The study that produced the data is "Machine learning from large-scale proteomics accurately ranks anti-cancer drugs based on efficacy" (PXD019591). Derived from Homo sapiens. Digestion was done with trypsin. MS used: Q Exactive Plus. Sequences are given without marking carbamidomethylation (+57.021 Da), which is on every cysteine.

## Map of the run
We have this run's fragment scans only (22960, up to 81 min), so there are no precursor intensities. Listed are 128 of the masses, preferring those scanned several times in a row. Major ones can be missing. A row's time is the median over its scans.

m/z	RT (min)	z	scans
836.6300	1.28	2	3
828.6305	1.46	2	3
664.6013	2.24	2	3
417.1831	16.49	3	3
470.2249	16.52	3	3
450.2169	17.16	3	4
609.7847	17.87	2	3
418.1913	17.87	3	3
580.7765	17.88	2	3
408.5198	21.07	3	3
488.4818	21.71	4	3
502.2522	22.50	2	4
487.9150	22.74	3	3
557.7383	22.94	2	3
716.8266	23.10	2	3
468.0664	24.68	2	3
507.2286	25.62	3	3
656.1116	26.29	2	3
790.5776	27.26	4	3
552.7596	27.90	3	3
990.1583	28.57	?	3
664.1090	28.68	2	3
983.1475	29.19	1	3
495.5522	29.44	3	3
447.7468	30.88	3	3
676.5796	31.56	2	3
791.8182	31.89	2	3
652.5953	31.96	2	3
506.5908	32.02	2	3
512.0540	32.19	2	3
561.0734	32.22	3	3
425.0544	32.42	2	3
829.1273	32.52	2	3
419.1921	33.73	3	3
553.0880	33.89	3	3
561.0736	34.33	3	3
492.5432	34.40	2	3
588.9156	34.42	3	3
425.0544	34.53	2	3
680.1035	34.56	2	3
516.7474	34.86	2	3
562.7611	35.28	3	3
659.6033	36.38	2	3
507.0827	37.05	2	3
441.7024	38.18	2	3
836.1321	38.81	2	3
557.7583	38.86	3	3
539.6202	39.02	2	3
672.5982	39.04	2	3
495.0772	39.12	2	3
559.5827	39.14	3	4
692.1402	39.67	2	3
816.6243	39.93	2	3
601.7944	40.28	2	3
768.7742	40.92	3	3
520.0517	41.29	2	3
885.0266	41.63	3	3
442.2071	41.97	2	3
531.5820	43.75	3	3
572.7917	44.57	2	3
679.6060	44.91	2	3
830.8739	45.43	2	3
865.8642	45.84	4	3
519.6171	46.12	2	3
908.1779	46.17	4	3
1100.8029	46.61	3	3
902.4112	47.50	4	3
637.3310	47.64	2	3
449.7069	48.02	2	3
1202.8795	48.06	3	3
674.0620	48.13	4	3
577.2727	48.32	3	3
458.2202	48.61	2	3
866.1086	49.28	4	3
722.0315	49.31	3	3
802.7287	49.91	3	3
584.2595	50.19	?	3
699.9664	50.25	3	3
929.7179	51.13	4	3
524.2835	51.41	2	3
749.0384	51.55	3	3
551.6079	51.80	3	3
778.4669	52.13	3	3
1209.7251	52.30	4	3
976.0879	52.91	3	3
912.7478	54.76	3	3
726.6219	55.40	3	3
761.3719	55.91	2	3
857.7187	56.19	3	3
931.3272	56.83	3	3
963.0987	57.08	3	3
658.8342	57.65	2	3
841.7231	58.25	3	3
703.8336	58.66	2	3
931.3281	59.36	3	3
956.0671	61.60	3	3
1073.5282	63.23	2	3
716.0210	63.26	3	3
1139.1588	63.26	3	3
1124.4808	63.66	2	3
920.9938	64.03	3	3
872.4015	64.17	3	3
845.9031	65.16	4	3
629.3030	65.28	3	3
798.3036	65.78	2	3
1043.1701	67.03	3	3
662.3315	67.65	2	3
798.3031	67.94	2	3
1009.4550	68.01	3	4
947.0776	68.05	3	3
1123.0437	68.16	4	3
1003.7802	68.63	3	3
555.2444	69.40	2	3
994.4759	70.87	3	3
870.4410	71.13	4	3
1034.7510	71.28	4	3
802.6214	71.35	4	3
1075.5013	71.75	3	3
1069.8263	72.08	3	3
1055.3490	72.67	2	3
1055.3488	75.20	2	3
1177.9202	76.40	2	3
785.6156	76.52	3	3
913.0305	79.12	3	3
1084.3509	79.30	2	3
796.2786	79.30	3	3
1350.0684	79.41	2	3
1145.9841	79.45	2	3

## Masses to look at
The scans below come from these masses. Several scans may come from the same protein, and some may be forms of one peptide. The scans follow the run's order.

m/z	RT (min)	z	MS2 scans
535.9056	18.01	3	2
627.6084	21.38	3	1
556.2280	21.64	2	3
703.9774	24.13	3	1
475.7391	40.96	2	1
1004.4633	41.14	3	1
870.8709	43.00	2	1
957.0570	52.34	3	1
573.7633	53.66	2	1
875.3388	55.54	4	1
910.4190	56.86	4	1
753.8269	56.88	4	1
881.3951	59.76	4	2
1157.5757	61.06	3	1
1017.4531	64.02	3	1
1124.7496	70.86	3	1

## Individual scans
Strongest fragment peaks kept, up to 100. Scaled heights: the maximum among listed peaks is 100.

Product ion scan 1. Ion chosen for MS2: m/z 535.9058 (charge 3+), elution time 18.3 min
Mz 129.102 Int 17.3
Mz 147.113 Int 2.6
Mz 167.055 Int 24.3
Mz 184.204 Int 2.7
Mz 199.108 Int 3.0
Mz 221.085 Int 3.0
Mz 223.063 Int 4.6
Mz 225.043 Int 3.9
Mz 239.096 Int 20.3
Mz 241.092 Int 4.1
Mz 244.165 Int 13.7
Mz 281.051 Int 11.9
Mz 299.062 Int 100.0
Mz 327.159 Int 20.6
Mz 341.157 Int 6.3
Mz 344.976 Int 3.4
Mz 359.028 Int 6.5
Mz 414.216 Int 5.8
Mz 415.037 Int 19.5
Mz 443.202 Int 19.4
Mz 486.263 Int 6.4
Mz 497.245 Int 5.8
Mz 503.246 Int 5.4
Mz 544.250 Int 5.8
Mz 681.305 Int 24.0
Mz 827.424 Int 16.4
Fragment assignments: 129.102 y1-H2O; 147.113 y1; 244.165 y2; 341.157 b6++; 414.216 y9-H3PO4++; 443.202 b4; 503.246 p-H3PO4+++; 544.250 b5; 681.305 b6; 827.424 y9-H3PO4
Best hit: GRNDTHPTTGSAS[Phospho]PK (60%) or GRNDTHPTTGS[Phospho]ASPK (15%) or GRNDTHPT[Phospho]TGSASPK (10%) or GRNDTHPTT[Phospho]GSASPK (5%)
The peaks do not settle the modification site.

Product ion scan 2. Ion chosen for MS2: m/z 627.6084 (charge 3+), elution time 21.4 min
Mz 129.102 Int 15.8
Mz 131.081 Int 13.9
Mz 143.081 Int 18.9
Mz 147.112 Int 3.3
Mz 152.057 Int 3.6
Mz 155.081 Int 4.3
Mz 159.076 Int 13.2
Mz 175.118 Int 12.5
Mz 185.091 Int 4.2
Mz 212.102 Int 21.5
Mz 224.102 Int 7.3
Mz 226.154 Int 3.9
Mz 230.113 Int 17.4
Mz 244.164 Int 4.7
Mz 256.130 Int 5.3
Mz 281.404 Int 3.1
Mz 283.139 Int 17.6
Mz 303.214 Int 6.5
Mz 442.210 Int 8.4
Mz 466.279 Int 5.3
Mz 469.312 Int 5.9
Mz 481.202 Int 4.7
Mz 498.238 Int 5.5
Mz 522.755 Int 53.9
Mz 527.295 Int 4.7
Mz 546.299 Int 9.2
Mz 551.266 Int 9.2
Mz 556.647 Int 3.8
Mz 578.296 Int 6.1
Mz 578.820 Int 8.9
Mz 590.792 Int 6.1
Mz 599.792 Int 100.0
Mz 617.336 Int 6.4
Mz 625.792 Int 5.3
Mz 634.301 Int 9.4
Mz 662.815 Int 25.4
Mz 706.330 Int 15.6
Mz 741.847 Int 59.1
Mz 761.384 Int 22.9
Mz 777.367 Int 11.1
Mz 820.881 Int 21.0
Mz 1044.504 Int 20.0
Fragment assignments: 131.081 internal AS-CO; 143.081 b2; 155.081 internal PG; 159.076 internal AS; 175.118 y1; 212.102 b3-H2O; 230.113 b3; 283.139 b4-H2O; 303.214 y2; 522.755 y11++; 546.299 y5; 551.266 y12++; 590.792 y13-H2O++; 599.792 y13++; 617.336 y6; 634.301 y14-H3PO4++; 662.815 y15-H3PO4++; 706.330 y16-H3PO4++; 741.847 y17-H3PO4++; 761.384 y8; 777.367 y18-H3PO4++; 820.881 y19-H3PO4++; 1044.504 y11
Best hit: AASAASGS[Phospho]PGPGEGSAGGEKR (98%)

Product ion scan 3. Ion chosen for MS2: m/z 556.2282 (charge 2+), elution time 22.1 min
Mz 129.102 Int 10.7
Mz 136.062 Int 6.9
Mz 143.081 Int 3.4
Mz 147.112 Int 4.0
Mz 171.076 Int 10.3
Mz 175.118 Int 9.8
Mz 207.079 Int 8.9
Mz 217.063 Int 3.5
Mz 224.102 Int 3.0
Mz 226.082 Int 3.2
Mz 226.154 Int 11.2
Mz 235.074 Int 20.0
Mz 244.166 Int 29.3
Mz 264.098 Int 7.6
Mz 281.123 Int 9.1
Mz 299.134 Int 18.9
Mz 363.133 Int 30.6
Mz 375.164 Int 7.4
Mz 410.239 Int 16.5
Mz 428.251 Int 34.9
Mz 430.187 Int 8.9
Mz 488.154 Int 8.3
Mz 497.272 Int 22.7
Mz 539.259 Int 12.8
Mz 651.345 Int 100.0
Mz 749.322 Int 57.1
Fragment assignments: 129.102 y1-H2O; 147.112 y1; 171.076 b2-CH4SO; 207.079 a2; 217.063 b2-H2O; 226.154 y2-H2O; 235.074 b2; 244.166 y2; 299.134 b3-CH4SO; 363.133 b3; 375.164 y7++; 410.239 y4-H2O; 428.251 y4; 430.187 y8-H2O++; 497.272 y5-H3PO4; 651.345 y7-H3PO4; 749.322 y7
Best hit: M[Oxidation]SQPGS[Phospho]PSPK (80%) or M[Oxidation]SQPGSPS[Phospho]PK (15%)
The peaks do not settle the modification site.

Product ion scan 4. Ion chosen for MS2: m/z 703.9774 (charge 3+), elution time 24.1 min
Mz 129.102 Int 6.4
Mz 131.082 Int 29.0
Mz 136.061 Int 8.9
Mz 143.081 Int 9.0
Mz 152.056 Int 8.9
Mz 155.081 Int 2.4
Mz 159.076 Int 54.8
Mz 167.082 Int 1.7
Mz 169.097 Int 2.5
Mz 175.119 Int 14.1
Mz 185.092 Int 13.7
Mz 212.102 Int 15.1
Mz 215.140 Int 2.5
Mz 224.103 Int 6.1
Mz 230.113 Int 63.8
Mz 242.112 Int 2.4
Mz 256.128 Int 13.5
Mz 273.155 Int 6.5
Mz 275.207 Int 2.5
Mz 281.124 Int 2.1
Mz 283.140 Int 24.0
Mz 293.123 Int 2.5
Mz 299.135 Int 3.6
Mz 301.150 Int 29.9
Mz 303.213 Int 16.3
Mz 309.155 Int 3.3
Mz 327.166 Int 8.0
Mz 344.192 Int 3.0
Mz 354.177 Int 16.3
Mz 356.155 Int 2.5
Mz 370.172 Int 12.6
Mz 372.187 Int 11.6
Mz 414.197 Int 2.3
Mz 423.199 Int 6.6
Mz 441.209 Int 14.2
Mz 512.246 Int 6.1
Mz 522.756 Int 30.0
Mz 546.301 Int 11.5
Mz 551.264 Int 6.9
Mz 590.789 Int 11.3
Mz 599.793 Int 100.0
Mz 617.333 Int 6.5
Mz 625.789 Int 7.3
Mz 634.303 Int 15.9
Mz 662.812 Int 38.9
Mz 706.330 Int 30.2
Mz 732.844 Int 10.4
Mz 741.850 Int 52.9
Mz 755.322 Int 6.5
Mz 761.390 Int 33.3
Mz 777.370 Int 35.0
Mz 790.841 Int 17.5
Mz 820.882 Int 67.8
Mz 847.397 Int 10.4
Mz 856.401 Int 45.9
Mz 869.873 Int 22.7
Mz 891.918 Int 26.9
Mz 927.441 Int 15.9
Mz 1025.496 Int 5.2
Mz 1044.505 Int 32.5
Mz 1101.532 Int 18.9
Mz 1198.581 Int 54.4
Relative to scan 2, the neutral mass is about 229.11 Da heavier. Recurring here: that scan's y2, y5, y6, y8, y11, y11++, y12++ and y13++. Shifted by that mass: scan 2's b2 to 372.187 (b5 here).
Fragment assignments: 131.082 a2; 143.081 internal AA; 155.081 internal PG; 159.076 b2; 175.119 y1; 212.102 b3-H2O; 230.113 b3; 273.155 a4; 283.140 b4-H2O; 301.150 b4; 303.213 y2; 309.155 internal PGPG; 344.192 a5; 354.177 b5-H2O; 372.187 b5; 441.209 b6-H2O; 512.246 b7-H2O; 522.756 y11++; 546.301 y5; 551.264 y12++; 590.789 y13-H2O++; 599.793 y13++; 617.333 y6; 634.303 y14-H3PO4++; 662.812 y15-H3PO4++; 706.330 y16-H3PO4++; 741.850 y17-H3PO4++; 755.322 y16++; 761.390 y8; 777.370 y18-H3PO4++; 790.841 y17++; 820.882 y19-H3PO4++; 856.401 y20-H3PO4++; 869.873 y19++; 891.918 y21-H3PO4++; 927.441 y22-H3PO4++; 1044.505 y11; 1101.532 y12; 1198.581 y13
Best hit: SAAAASAASGS[Phospho]PGPGEGSAGGEKR (98%)

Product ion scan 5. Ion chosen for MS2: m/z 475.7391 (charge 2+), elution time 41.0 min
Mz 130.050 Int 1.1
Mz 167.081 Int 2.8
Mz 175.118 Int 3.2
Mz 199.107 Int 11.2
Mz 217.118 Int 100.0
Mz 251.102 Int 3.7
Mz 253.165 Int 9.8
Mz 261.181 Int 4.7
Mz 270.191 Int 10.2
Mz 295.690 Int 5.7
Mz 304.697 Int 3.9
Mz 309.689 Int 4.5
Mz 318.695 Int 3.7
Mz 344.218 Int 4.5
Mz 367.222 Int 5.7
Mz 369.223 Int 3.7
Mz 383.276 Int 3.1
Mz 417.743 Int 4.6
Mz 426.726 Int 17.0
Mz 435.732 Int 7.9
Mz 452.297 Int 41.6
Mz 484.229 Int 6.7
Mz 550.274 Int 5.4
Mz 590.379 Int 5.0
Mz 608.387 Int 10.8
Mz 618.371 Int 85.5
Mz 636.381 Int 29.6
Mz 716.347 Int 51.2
Fragment assignments: 199.107 y2-H2O; 217.118 y2; 253.165 b2-NH3; 270.191 b2; 318.695 b6-H3PO4++; 367.222 b7-H3PO4++; 383.276 b3; 452.297 b4-H3PO4; 550.274 b4; 636.381 b6-H3PO4; 716.347 b6-H2O
Best hit: LRLS[Phospho]PSPT (99%)

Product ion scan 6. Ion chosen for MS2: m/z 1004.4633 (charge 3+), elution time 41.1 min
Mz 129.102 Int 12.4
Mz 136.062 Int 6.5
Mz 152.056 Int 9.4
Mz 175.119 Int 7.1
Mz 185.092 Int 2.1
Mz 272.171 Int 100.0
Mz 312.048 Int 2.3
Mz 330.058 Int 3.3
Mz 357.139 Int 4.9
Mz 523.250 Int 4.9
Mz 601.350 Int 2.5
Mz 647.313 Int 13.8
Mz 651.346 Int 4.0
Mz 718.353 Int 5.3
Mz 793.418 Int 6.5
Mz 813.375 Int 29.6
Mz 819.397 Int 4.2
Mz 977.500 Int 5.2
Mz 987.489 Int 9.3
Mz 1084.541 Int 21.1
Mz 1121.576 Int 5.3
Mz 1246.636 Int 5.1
Fragment assignments: 175.119 y1; 185.092 internal PS; 272.171 y2; 357.139 internal PSGD; 523.250 internal PGPAEA; 647.313 y5; 718.353 y6; 793.418 b9; 819.397 y7; 977.500 b11; 987.489 y9; 1084.541 y10; 1246.636 b14
Best hit: AAKPGPAEAPSPTASPSGDAS[Phospho]PPATAPYDPR (55%) or AAKPGPAEAPSPTAS[Phospho]PSGDASPPATAPYDPR (25%) or AAKPGPAEAPSPTASPS[Phospho]GDASPPATAPYDPR (10%)
The peaks do not settle the modification site.

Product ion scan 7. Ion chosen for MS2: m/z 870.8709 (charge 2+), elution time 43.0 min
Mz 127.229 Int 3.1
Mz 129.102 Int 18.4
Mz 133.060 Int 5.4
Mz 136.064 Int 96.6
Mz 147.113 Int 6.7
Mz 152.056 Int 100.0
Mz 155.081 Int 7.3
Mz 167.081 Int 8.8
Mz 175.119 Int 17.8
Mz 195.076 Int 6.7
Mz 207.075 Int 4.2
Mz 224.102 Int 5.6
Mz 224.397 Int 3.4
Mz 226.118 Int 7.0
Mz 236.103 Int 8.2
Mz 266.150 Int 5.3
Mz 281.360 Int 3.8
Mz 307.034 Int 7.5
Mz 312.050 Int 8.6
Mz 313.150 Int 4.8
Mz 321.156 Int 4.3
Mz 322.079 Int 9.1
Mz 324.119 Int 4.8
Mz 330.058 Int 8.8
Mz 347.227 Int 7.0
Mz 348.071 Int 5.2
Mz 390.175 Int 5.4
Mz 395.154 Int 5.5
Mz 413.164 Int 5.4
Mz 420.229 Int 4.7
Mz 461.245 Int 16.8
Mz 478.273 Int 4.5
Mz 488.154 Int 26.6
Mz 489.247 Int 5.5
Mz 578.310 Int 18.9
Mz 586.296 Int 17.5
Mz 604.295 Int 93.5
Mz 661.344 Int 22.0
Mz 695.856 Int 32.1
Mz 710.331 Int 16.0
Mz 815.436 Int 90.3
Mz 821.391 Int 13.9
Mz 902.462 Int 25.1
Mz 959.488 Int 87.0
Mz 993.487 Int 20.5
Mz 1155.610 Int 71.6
Fragment assignments: 155.081 b2; 175.119 y1; 224.102 b3-H3PO4; 313.150 internal GSPA; 321.156 b4-H3PO4; 322.079 b3; 461.245 y4; 488.154 b5-H3PO4; 578.310 y12++; 661.344 y14-H3PO4++; 710.331 y14++; 815.436 y8; 902.462 y9; 959.488 y10; 1155.610 y12
Best hit: GPS[Phospho]PS[Phospho]PVGSPASVAQSR (99%)

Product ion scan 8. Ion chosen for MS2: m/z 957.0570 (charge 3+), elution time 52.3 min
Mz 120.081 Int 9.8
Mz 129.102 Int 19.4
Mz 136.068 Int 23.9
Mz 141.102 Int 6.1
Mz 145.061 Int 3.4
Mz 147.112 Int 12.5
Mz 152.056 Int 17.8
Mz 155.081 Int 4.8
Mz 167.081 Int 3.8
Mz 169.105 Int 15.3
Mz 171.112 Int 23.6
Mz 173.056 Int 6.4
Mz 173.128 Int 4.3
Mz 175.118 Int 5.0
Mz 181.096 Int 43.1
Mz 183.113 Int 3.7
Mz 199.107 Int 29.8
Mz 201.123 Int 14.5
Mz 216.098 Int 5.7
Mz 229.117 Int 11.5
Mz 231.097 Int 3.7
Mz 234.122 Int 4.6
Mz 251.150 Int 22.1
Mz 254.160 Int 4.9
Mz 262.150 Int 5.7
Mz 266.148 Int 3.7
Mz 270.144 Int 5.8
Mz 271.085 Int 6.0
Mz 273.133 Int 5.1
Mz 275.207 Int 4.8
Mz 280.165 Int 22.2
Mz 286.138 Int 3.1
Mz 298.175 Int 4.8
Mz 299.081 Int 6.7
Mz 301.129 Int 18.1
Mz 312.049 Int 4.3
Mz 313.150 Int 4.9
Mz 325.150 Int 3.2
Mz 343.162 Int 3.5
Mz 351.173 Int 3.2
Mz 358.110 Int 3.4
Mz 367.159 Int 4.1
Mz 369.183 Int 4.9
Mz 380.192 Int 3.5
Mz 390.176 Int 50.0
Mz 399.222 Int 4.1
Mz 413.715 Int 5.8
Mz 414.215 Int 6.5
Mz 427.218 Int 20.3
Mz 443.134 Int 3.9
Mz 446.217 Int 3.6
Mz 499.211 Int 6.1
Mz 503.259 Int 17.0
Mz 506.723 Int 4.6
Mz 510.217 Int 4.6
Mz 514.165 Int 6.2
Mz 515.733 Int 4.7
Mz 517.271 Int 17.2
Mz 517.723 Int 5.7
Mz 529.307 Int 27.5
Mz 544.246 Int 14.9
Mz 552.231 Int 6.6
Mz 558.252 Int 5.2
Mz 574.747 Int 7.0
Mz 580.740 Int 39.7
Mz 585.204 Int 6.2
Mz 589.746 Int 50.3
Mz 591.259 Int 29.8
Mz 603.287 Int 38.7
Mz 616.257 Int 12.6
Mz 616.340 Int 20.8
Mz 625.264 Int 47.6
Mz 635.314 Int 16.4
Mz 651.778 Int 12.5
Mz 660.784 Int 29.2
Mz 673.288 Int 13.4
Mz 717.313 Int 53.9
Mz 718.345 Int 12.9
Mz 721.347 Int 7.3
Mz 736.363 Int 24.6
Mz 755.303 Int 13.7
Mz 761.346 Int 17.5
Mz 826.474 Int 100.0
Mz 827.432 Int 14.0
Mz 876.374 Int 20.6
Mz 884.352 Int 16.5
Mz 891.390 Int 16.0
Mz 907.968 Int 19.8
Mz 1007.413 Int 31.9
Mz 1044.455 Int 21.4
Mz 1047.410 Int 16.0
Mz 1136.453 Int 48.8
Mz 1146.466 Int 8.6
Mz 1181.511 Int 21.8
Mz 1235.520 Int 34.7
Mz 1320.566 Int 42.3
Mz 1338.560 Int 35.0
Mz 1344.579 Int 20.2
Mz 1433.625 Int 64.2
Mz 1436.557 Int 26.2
Fragment assignments: 216.098 internal SGA; 251.150 b2; 270.144 internal APT; 280.165 internal PTV-H2O; 298.175 internal PTV; 380.192 internal ELH; 390.176 y3; 414.215 internal LHY; 427.218 internal PTVE; 503.259 y4; 635.314 b6; 673.288 internal PTVEMD; 717.313 y12++; 718.345 b7-H2O; 736.363 b7; 761.346 y6; 876.374 y7; 1007.413 y8; 1136.453 y9; 1235.520 y10; 1338.560 b14-H3PO4; 1433.625 y12; 1436.557 b14
Best hit: LHGPTETS[Phospho]SCSGAAPTVEMDEELHYA (45%) or LHGPTETSS[Phospho]CSGAAPTVEMDEELHYA (25%) or LHGPTETSSCS[Phospho]GAAPTVEMDEELHYA (20%)
The peaks do not settle the modification site.

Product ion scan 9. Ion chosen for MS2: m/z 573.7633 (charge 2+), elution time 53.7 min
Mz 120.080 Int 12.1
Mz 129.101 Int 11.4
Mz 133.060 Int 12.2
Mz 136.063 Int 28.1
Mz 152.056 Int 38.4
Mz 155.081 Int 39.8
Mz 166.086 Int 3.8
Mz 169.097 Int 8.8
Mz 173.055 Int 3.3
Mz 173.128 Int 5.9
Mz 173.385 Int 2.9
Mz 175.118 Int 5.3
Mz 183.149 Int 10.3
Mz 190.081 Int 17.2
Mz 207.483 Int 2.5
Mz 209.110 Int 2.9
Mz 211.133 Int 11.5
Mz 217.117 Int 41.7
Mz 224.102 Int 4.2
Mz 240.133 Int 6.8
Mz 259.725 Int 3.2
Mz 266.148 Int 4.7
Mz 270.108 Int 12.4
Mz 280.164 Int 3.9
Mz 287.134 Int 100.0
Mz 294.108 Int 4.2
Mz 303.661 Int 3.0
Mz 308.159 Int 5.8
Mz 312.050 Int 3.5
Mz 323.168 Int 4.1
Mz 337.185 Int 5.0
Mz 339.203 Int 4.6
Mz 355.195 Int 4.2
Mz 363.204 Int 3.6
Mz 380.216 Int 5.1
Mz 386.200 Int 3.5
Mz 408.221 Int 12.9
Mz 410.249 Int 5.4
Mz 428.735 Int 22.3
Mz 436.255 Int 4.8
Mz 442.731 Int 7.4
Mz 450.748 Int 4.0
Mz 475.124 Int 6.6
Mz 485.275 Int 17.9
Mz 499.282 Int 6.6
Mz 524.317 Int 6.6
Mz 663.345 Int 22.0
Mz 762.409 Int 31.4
Fragment assignments: 133.060 y1; 173.055 y2-NH3; 190.081 y2; 224.102 b3-H2O; 240.133 internal PAA; 270.108 y3-NH3; 287.134 y3; 337.185 b4-H2O; 339.203 internal PAAV; 355.195 b4; 386.200 y4; 436.255 internal PAAVP; 663.345 b8-H3PO4; 762.409 b9-H3PO4
Best hit: SGPLS[Phospho]PAAVPGN (90%)

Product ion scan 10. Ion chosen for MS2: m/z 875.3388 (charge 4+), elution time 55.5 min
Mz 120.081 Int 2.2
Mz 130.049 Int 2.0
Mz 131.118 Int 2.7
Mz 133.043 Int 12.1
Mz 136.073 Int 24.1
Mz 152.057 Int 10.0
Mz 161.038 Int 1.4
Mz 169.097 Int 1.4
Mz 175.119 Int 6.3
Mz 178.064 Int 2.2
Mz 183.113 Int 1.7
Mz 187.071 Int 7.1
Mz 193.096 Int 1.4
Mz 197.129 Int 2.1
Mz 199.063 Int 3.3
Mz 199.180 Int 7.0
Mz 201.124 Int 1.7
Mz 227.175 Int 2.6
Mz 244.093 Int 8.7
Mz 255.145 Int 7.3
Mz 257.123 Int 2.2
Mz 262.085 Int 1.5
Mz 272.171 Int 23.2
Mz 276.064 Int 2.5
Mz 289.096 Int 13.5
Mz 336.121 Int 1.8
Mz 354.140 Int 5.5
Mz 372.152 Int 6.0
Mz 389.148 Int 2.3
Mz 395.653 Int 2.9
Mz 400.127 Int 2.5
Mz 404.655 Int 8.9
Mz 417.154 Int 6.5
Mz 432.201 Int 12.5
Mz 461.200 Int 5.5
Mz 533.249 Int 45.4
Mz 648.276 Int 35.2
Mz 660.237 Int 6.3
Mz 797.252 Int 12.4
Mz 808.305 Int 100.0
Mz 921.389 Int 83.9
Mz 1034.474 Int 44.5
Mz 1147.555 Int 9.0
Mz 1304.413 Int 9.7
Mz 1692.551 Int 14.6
Fragment assignments: 133.043 imm C(cam); 136.073 imm Y; 175.119 y1; 187.071 internal GE; 199.180 internal II-CO; 227.175 internal II; 244.093 internal QD; 255.145 y2-NH3; 257.123 internal QQ; 262.085 internal TC; 272.171 y2; 276.064 internal CD; 289.096 internal CQ; 336.121 b3; 372.152 internal QGGE; 389.148 internal CEV; 395.653 y6-H2O++; 404.655 y6++; 417.154 internal CQQ; 432.201 y3; 461.200 y7++; 533.249 y4; 648.276 y5; 797.252 b12++; 808.305 y6; 921.389 y7; 1034.474 y8; 1147.555 y9; 1304.413 b10; 1692.551 b13
Best hit: DGYET[Phospho]DHQDYCEVCQQGGEIILCDTCPR (50%) or DGYETDHQDY[Phospho]CEVCQQGGEIILCDTCPR (30%) or DGY[Phospho]ETDHQDYCEVCQQGGEIILCDTCPR (5%)
The peaks do not settle the modification site.

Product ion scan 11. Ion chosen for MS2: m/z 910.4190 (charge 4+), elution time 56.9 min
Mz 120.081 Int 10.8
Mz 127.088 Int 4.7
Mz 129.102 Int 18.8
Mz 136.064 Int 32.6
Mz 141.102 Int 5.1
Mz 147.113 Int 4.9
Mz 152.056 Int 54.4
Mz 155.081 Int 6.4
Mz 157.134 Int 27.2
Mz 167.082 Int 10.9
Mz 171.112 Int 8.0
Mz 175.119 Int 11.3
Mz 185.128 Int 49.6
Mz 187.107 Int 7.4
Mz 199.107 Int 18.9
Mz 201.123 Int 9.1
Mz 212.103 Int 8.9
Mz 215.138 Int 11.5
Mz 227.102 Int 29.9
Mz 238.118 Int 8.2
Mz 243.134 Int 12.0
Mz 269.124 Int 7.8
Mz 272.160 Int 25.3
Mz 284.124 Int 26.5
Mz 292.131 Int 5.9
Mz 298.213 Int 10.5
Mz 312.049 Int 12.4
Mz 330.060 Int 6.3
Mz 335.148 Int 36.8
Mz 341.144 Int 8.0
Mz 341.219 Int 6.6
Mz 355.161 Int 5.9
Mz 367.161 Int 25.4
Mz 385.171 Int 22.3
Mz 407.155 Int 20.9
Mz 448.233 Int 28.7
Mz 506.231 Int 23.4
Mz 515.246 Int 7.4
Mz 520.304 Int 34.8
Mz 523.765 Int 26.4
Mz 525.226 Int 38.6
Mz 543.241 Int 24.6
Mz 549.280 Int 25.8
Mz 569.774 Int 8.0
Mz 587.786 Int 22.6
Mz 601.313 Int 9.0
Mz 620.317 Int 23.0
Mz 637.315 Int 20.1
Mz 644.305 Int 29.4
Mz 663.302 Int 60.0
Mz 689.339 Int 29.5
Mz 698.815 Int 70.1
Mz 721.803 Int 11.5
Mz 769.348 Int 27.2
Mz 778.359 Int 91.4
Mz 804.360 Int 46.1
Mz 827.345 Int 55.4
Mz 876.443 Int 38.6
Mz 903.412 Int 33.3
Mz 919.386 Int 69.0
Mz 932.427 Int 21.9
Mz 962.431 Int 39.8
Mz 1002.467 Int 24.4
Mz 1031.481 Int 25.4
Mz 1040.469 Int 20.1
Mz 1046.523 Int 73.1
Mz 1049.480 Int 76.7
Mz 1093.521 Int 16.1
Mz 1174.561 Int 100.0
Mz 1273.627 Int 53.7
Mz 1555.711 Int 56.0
Fragment assignments: 127.088 internal PG-CO; 155.081 internal PG; 157.134 a2; 171.112 internal GL; 175.119 y1; 185.128 b2; 199.107 internal PE-CO; 212.103 internal PGG; 215.138 internal TL; 227.102 internal PE; 243.134 internal LE; 269.124 internal PGGG; 272.160 b3; 284.124 internal PEG; 335.148 y2; 355.161 internal APEG; 385.171 internal PEGT; 448.233 y3; 543.241 internal PEGTSA; 549.280 y4; 620.317 y5; 644.305 y12-H3PO4++; 689.339 y6-H3PO4; 721.803 y13++; 778.359 y16-H3PO4++; 804.360 y7-H3PO4; 827.345 y16++; 919.386 y8-H3PO4; 932.427 b11; 1049.480 y22-H3PO4++; 1174.561 b13; 1273.627 b14; 1555.711 y16-H3PO4
Best hit: LASPSGSTSSGLEVVAPEGTSAPGGGPGTLDDS[Phospho]ATICR (90%)

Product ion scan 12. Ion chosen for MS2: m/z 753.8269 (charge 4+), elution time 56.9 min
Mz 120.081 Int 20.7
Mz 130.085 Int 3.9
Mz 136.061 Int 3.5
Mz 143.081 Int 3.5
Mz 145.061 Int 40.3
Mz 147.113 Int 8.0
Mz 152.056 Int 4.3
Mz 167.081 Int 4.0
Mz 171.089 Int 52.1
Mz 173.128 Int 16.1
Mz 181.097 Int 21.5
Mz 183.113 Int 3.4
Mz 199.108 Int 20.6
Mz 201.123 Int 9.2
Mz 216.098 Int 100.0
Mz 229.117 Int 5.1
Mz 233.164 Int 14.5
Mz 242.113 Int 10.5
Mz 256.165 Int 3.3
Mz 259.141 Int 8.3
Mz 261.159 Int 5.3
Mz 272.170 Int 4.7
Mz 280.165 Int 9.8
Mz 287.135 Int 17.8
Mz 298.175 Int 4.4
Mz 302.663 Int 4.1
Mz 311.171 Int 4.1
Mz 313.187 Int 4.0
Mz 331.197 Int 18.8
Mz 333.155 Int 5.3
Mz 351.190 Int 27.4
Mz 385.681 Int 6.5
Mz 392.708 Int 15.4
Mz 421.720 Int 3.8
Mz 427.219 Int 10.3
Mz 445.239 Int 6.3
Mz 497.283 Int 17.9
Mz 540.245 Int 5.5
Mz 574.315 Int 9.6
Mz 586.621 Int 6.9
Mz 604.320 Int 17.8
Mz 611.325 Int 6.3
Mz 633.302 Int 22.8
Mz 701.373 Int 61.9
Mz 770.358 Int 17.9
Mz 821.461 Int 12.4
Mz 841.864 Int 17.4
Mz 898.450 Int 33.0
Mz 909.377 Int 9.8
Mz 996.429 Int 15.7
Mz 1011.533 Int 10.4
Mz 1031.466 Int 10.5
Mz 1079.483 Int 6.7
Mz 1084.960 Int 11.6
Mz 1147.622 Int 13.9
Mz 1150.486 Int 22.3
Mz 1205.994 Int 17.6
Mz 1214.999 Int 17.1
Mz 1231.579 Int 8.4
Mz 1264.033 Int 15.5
Fragment assignments: 120.081 imm F; 130.085 y1-NH3; 143.081 internal AA; 145.061 b2; 147.113 y1; 173.128 internal TV-CO; 181.097 internal PT-H2O; 183.113 internal TV-H2O; 199.108 internal PT; 201.123 internal TV; 216.098 b3; 229.117 internal VE; 259.141 a4; 280.165 internal PTV-H2O; 287.135 b4; 298.175 internal PTV; 313.187 y3-H2O; 331.197 y3; 385.681 y7++; 427.219 internal PTVE; 445.239 y4; 633.302 y6; 770.358 y7; 841.864 y14++; 909.377 y23+++; 1031.466 y9; 1084.960 y18++; 1150.486 y19++; 1205.994 y20-H2O++; 1214.999 y20++; 1231.579 y11
Best hit: SGAAPTVEMDEELHY[Phospho]ASLNFHGMNPSK (95%)

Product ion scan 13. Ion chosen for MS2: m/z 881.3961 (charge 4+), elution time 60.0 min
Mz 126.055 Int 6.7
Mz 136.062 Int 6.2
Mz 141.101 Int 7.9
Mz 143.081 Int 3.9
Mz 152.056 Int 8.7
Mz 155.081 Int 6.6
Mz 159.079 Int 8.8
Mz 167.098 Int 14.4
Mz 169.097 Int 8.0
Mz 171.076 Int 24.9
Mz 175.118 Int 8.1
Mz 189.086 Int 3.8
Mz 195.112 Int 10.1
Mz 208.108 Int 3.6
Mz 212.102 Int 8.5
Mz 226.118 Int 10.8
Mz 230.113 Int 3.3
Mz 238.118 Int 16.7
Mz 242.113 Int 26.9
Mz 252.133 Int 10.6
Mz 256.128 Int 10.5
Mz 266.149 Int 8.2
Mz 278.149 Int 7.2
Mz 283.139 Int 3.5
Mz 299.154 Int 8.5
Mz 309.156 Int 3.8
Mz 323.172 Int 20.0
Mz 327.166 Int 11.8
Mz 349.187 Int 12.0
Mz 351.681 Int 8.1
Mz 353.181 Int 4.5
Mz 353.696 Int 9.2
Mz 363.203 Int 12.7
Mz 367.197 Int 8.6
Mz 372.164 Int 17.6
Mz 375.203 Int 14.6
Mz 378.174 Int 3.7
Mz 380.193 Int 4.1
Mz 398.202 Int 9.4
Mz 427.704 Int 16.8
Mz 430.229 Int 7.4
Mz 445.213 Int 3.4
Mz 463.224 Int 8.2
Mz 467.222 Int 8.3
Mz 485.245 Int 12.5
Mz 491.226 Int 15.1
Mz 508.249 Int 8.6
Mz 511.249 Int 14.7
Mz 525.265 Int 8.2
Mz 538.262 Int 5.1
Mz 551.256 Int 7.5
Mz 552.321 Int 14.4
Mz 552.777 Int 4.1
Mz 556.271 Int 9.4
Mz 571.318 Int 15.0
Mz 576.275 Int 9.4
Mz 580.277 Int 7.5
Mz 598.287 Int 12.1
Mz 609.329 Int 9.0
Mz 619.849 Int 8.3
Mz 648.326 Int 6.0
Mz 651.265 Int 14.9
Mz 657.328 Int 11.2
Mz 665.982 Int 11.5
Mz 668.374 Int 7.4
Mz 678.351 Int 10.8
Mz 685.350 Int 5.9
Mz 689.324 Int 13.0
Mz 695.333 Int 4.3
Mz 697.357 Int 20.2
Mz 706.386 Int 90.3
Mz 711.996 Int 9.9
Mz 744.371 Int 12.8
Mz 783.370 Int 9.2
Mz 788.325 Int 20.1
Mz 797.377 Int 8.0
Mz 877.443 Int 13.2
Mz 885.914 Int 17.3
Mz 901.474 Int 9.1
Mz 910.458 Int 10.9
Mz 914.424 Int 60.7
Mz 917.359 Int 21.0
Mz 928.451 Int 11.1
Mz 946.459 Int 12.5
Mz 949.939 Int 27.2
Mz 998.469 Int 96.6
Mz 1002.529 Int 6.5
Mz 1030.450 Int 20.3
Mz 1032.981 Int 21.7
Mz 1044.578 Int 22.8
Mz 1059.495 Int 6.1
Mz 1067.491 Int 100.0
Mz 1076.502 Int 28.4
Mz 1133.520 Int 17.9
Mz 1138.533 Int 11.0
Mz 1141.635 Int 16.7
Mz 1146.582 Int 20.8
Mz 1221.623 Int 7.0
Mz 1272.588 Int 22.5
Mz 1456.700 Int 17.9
Fragment assignments: 171.076 b2-H2O; 175.118 y1; 189.086 b2; 212.102 internal SAA-H2O; 226.118 internal PAG; 230.113 internal SAA; 238.118 internal APS-H2O; 242.113 b3-H2O; 256.128 internal APS; 283.139 internal PAGG; 327.166 internal APSA; 380.193 internal LEH; 398.202 internal PSAAA; 651.265 y5; 665.982 y19+++; 788.325 y6; 797.377 b10-H2O; 885.914 y16++; 914.424 y17++; 917.359 y7; 949.939 y18++; 998.469 y19++; 1030.450 y8; 1032.981 y20-H3PO4++; 1076.502 y21-H3PO4++; 1272.588 y10; 1456.700 y12
Best hit: STAPSAAASASASAAASS[Phospho]PAGGGAEALELLEHCGVCR (85%)

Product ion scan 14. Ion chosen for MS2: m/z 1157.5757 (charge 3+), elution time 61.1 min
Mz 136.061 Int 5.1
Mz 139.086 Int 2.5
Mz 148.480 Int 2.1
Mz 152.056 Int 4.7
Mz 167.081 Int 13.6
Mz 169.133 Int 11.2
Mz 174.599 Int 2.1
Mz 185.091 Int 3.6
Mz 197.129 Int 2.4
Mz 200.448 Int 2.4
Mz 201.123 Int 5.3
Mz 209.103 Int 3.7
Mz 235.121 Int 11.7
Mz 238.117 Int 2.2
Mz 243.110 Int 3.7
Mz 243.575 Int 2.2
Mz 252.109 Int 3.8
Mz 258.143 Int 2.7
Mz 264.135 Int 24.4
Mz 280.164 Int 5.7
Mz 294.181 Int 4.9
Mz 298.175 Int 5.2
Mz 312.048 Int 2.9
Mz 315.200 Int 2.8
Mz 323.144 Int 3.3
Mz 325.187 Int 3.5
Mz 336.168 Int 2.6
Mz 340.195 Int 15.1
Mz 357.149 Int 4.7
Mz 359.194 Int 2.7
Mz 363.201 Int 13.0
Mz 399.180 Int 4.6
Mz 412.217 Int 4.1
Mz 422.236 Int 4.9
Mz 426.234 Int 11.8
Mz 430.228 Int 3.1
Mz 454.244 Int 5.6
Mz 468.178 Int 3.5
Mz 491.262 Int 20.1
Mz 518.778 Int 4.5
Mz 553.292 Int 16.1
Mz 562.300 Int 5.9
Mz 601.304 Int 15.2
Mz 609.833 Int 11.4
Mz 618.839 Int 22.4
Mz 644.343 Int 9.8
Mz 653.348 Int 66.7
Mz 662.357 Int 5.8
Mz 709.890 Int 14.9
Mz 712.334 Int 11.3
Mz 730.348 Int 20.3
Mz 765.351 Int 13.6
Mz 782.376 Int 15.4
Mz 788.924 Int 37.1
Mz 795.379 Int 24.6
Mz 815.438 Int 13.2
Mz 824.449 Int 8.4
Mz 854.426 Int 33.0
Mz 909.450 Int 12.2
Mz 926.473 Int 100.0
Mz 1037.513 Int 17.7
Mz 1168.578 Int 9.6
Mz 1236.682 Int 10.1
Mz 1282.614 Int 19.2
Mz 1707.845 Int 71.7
Fragment assignments: 167.081 b2-H3PO4; 169.133 internal PV-CO; 185.091 internal PS; 197.129 internal PV; 201.123 internal VT; 209.103 internal HA; 235.121 internal PH; 243.110 internal QN; 252.109 internal NH; 258.143 internal SLG; 264.135 b3-H3PO4; 280.164 internal TPV-H2O; 294.181 internal PPV; 298.175 internal TPV; 323.144 internal NHA; 325.187 internal PVQ; 336.168 internal PHT; 340.195 y3; 357.149 internal QNN; 359.194 internal SLGT; 363.201 b4-H3PO4; 399.180 internal FNH; 422.236 internal PPVQ; 426.234 internal PSLQ; 454.244 y4; 491.262 b5-H3PO4; 562.300 b11-H3PO4++; 601.304 y5; 618.839 b12-H3PO4++; 662.357 b13-H3PO4++; 712.334 y6-H2O; 730.348 y6; 854.426 y15++; 909.450 y8-NH3; 926.473 y8; 1037.513 y9-NH3; 1168.578 y10; 1236.682 b12-H3PO4; 1282.614 y11; 1707.845 y15
Best hit: S[Phospho]PPVQPHTPVTISLGTAPSLQNNQPVEFNHAI (90%)

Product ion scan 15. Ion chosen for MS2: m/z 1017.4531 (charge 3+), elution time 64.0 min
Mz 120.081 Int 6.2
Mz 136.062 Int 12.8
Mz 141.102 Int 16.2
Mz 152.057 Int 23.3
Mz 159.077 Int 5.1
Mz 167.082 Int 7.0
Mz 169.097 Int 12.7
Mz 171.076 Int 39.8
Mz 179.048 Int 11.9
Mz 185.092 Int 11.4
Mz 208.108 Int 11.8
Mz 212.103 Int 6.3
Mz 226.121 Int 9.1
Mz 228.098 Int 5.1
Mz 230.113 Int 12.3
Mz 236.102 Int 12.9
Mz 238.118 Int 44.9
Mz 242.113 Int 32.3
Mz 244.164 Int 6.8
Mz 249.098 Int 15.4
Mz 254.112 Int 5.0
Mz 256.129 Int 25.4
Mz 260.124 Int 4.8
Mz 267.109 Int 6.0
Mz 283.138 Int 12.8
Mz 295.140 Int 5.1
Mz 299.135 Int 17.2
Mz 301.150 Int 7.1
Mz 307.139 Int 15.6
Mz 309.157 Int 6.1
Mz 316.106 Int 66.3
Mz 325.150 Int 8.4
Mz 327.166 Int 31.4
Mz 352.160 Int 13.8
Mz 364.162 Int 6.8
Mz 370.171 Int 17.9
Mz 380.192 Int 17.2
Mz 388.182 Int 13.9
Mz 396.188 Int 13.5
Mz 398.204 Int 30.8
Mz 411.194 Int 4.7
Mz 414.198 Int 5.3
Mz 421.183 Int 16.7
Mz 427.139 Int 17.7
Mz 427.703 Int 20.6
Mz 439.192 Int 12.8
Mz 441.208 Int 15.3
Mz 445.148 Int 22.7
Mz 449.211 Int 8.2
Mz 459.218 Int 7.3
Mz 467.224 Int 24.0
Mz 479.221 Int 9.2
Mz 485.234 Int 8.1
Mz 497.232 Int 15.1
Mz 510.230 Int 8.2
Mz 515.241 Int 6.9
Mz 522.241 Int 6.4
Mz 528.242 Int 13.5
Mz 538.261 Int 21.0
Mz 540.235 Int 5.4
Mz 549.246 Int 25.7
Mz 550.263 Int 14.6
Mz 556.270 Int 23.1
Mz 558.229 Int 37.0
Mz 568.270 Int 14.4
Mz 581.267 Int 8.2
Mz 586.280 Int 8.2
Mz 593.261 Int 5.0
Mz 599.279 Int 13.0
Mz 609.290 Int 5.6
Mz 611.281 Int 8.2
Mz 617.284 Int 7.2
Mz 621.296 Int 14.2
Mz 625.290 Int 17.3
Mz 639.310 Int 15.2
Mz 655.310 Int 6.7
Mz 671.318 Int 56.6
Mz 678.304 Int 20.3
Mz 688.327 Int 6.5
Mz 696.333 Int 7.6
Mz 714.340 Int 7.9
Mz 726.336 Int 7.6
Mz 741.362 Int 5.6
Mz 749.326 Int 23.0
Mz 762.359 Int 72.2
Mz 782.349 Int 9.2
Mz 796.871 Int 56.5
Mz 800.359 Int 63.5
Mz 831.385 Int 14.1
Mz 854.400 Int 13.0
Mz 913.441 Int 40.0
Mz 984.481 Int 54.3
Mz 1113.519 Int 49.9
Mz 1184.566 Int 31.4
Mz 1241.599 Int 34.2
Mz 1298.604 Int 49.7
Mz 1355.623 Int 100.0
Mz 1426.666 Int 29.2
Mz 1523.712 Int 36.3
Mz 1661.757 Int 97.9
Fragment assignments: 141.102 internal AP-CO; 159.077 internal SA; 167.082 internal PS-H2O; 169.097 internal AP; 171.076 b2-H2O; 179.048 y1; 185.092 internal PS; 212.103 internal SAA-H2O; 230.113 internal SAA; 238.118 internal APS-H2O; 242.113 b3-H2O; 249.098 internal EH-H2O; 256.129 internal APS; 260.124 b3; 267.109 internal EH; 283.138 internal PAGG; 301.150 internal SAAA; 316.106 y2; 327.166 internal APSA; 380.192 internal LEH; 398.204 internal PSAAA; 427.139 y3-H2O; 445.148 y3; 485.234 internal PSAAAS; 497.232 b6-H2O; 515.241 b6; 558.229 y4; 568.270 b7-H2O; 586.280 b7; 621.296 y11++; 639.310 b8-H2O; 671.318 y5; 726.336 b9-H2O; 762.359 y15++; 782.349 y6-H2O; 796.871 y16-H2O++; 800.359 y6; 913.441 y7; 984.481 y8; 1113.519 y9; 1184.566 y10; 1298.604 y12; 1355.623 y13; 1426.666 y14; 1523.712 y15
Best hit: STAPSAAASAS[Phospho]ASAAASSPAGGGAEALELLEHC (30%) or STAPSAAASASASAAASS[Phospho]PAGGGAEALELLEHC (25%) or STAPSAAAS[Phospho]ASASAAASSPAGGGAEALELLEHC (25%) or STAPSAAASASAS[Phospho]AAASSPAGGGAEALELLEHC (15%)
The peaks do not settle the modification site.

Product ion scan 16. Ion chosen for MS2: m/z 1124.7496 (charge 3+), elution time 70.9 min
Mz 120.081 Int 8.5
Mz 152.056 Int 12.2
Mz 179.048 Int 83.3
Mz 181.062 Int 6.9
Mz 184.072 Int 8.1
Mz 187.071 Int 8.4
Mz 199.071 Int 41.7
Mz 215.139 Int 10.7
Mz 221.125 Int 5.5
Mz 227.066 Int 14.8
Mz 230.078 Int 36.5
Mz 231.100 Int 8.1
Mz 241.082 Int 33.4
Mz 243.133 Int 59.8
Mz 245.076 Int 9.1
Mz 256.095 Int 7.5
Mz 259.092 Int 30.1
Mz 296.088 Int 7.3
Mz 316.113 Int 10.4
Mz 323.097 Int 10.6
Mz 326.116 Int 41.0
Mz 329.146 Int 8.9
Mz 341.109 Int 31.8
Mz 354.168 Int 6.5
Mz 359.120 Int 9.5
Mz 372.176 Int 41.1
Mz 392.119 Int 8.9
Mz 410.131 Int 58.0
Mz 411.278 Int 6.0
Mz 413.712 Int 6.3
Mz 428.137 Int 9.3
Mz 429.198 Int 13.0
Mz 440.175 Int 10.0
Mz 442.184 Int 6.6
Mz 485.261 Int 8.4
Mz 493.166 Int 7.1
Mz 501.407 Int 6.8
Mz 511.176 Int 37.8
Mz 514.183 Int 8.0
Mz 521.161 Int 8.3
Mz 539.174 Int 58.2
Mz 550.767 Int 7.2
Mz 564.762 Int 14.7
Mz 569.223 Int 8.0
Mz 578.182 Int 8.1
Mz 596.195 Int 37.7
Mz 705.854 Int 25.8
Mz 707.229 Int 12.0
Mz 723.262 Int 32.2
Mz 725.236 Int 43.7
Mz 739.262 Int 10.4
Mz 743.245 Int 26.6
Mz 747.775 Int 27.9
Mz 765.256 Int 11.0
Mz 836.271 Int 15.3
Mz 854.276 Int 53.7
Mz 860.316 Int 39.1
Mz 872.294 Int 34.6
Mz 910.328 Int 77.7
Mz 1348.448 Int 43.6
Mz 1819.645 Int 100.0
Fragment assignments: 120.081 imm F; 179.048 y1; 227.066 b2-H2O; 230.078 internal GGD; 245.076 b2; 316.113 internal EGE; 326.116 y2; 329.146 internal VGGD; 341.109 b3-H2O; 359.120 b3; 372.176 internal EEI; 428.137 b4-H3PO4; 429.198 internal GEEI; 485.261 internal EEIL; 723.262 y5; 739.262 y11++; 743.245 b7-H3PO4; 860.316 y6; 872.294 b8-H3PO4; 910.328 y15++; 1348.448 y10; 1819.645 y15
Best hit: EDNS[Phospho]EGEEILEEVGGDLEEEDDHHMEFC (90%)

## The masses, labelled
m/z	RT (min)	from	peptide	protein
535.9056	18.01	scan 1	GRNDTHPTTGSAS[Phospho]PK (site uncertain)	CD33
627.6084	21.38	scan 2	AASAASGS[Phospho]PGPGEGSAGGEKR	TRIM28
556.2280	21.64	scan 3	M[Oxidation]SQPGS[Phospho]PSPK (site uncertain)	CHD4
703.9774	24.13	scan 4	SAAAASAASGS[Phospho]PGPGEGSAGGEKR	TRIM28
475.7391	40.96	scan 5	LRLS[Phospho]PSPT	LMNA
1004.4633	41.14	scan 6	AAKPGPAEAPSPTASPSGDAS[Phospho]PPATAPYDPR (site uncertain)	ZC3H4
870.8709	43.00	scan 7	GPS[Phospho]PS[Phospho]PVGSPASVAQSR	ARID1A
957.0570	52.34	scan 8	LHGPTETS[Phospho]SCSGAAPTVEMDEELHYA (site uncertain)	CD33
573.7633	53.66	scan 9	SGPLS[Phospho]PAAVPGN	ARID1A
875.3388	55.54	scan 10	DGYET[Phospho]DHQDYCEVCQQGGEIILCDTCPR (site uncertain)	CHD4 (or a close relative)
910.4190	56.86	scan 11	LASPSGSTSSGLEVVAPEGTSAPGGGPGTLDDS[Phospho]ATICR	TRIM28
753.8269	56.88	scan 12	SGAAPTVEMDEELHY[Phospho]ASLNFHGMNPSK	CD33
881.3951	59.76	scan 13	STAPSAAASASASAAASS[Phospho]PAGGGAEALELLEHCGVCR	TRIM28
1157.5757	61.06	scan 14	S[Phospho]PPVQPHTPVTISLGTAPSLQNNQPVEFNHAI	SIN3A
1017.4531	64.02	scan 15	STAPSAAASAS[Phospho]ASAAASSPAGGGAEALELLEHC (site uncertain)	TRIM28
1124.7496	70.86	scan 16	EDNS[Phospho]EGEEILEEVGGDLEEEDDHHMEFC	CHD4

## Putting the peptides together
- Scans 1, 8 and 12: 3 peptides of Myeloid cell surface antigen CD33 (CD33, P20138). These scans cover residues 295-309 and 316-352 of its 364 residues.
- Scans 2, 4, 11, 13 and 15: 5 peptides of Transcription intermediary factor 1-beta (TRIM28, Q13263). These scans cover residues 9-69 and 592-629 of its 835 residues.
- Scans 3, 10 and 16: 3 peptides of Chromodomain-helicase-DNA-binding protein 4 (CHD4, Q14839). These scans cover residues 363-390, 425-452 and 1530-1539 of its 1912 residues. 1 of the peptides could also come from a close relative.
- Scans 7 and 9: 2 peptides of AT-rich interactive domain-containing protein 1A (ARID1A, O14497). These scans cover residues 694-722 of its 2285 residues.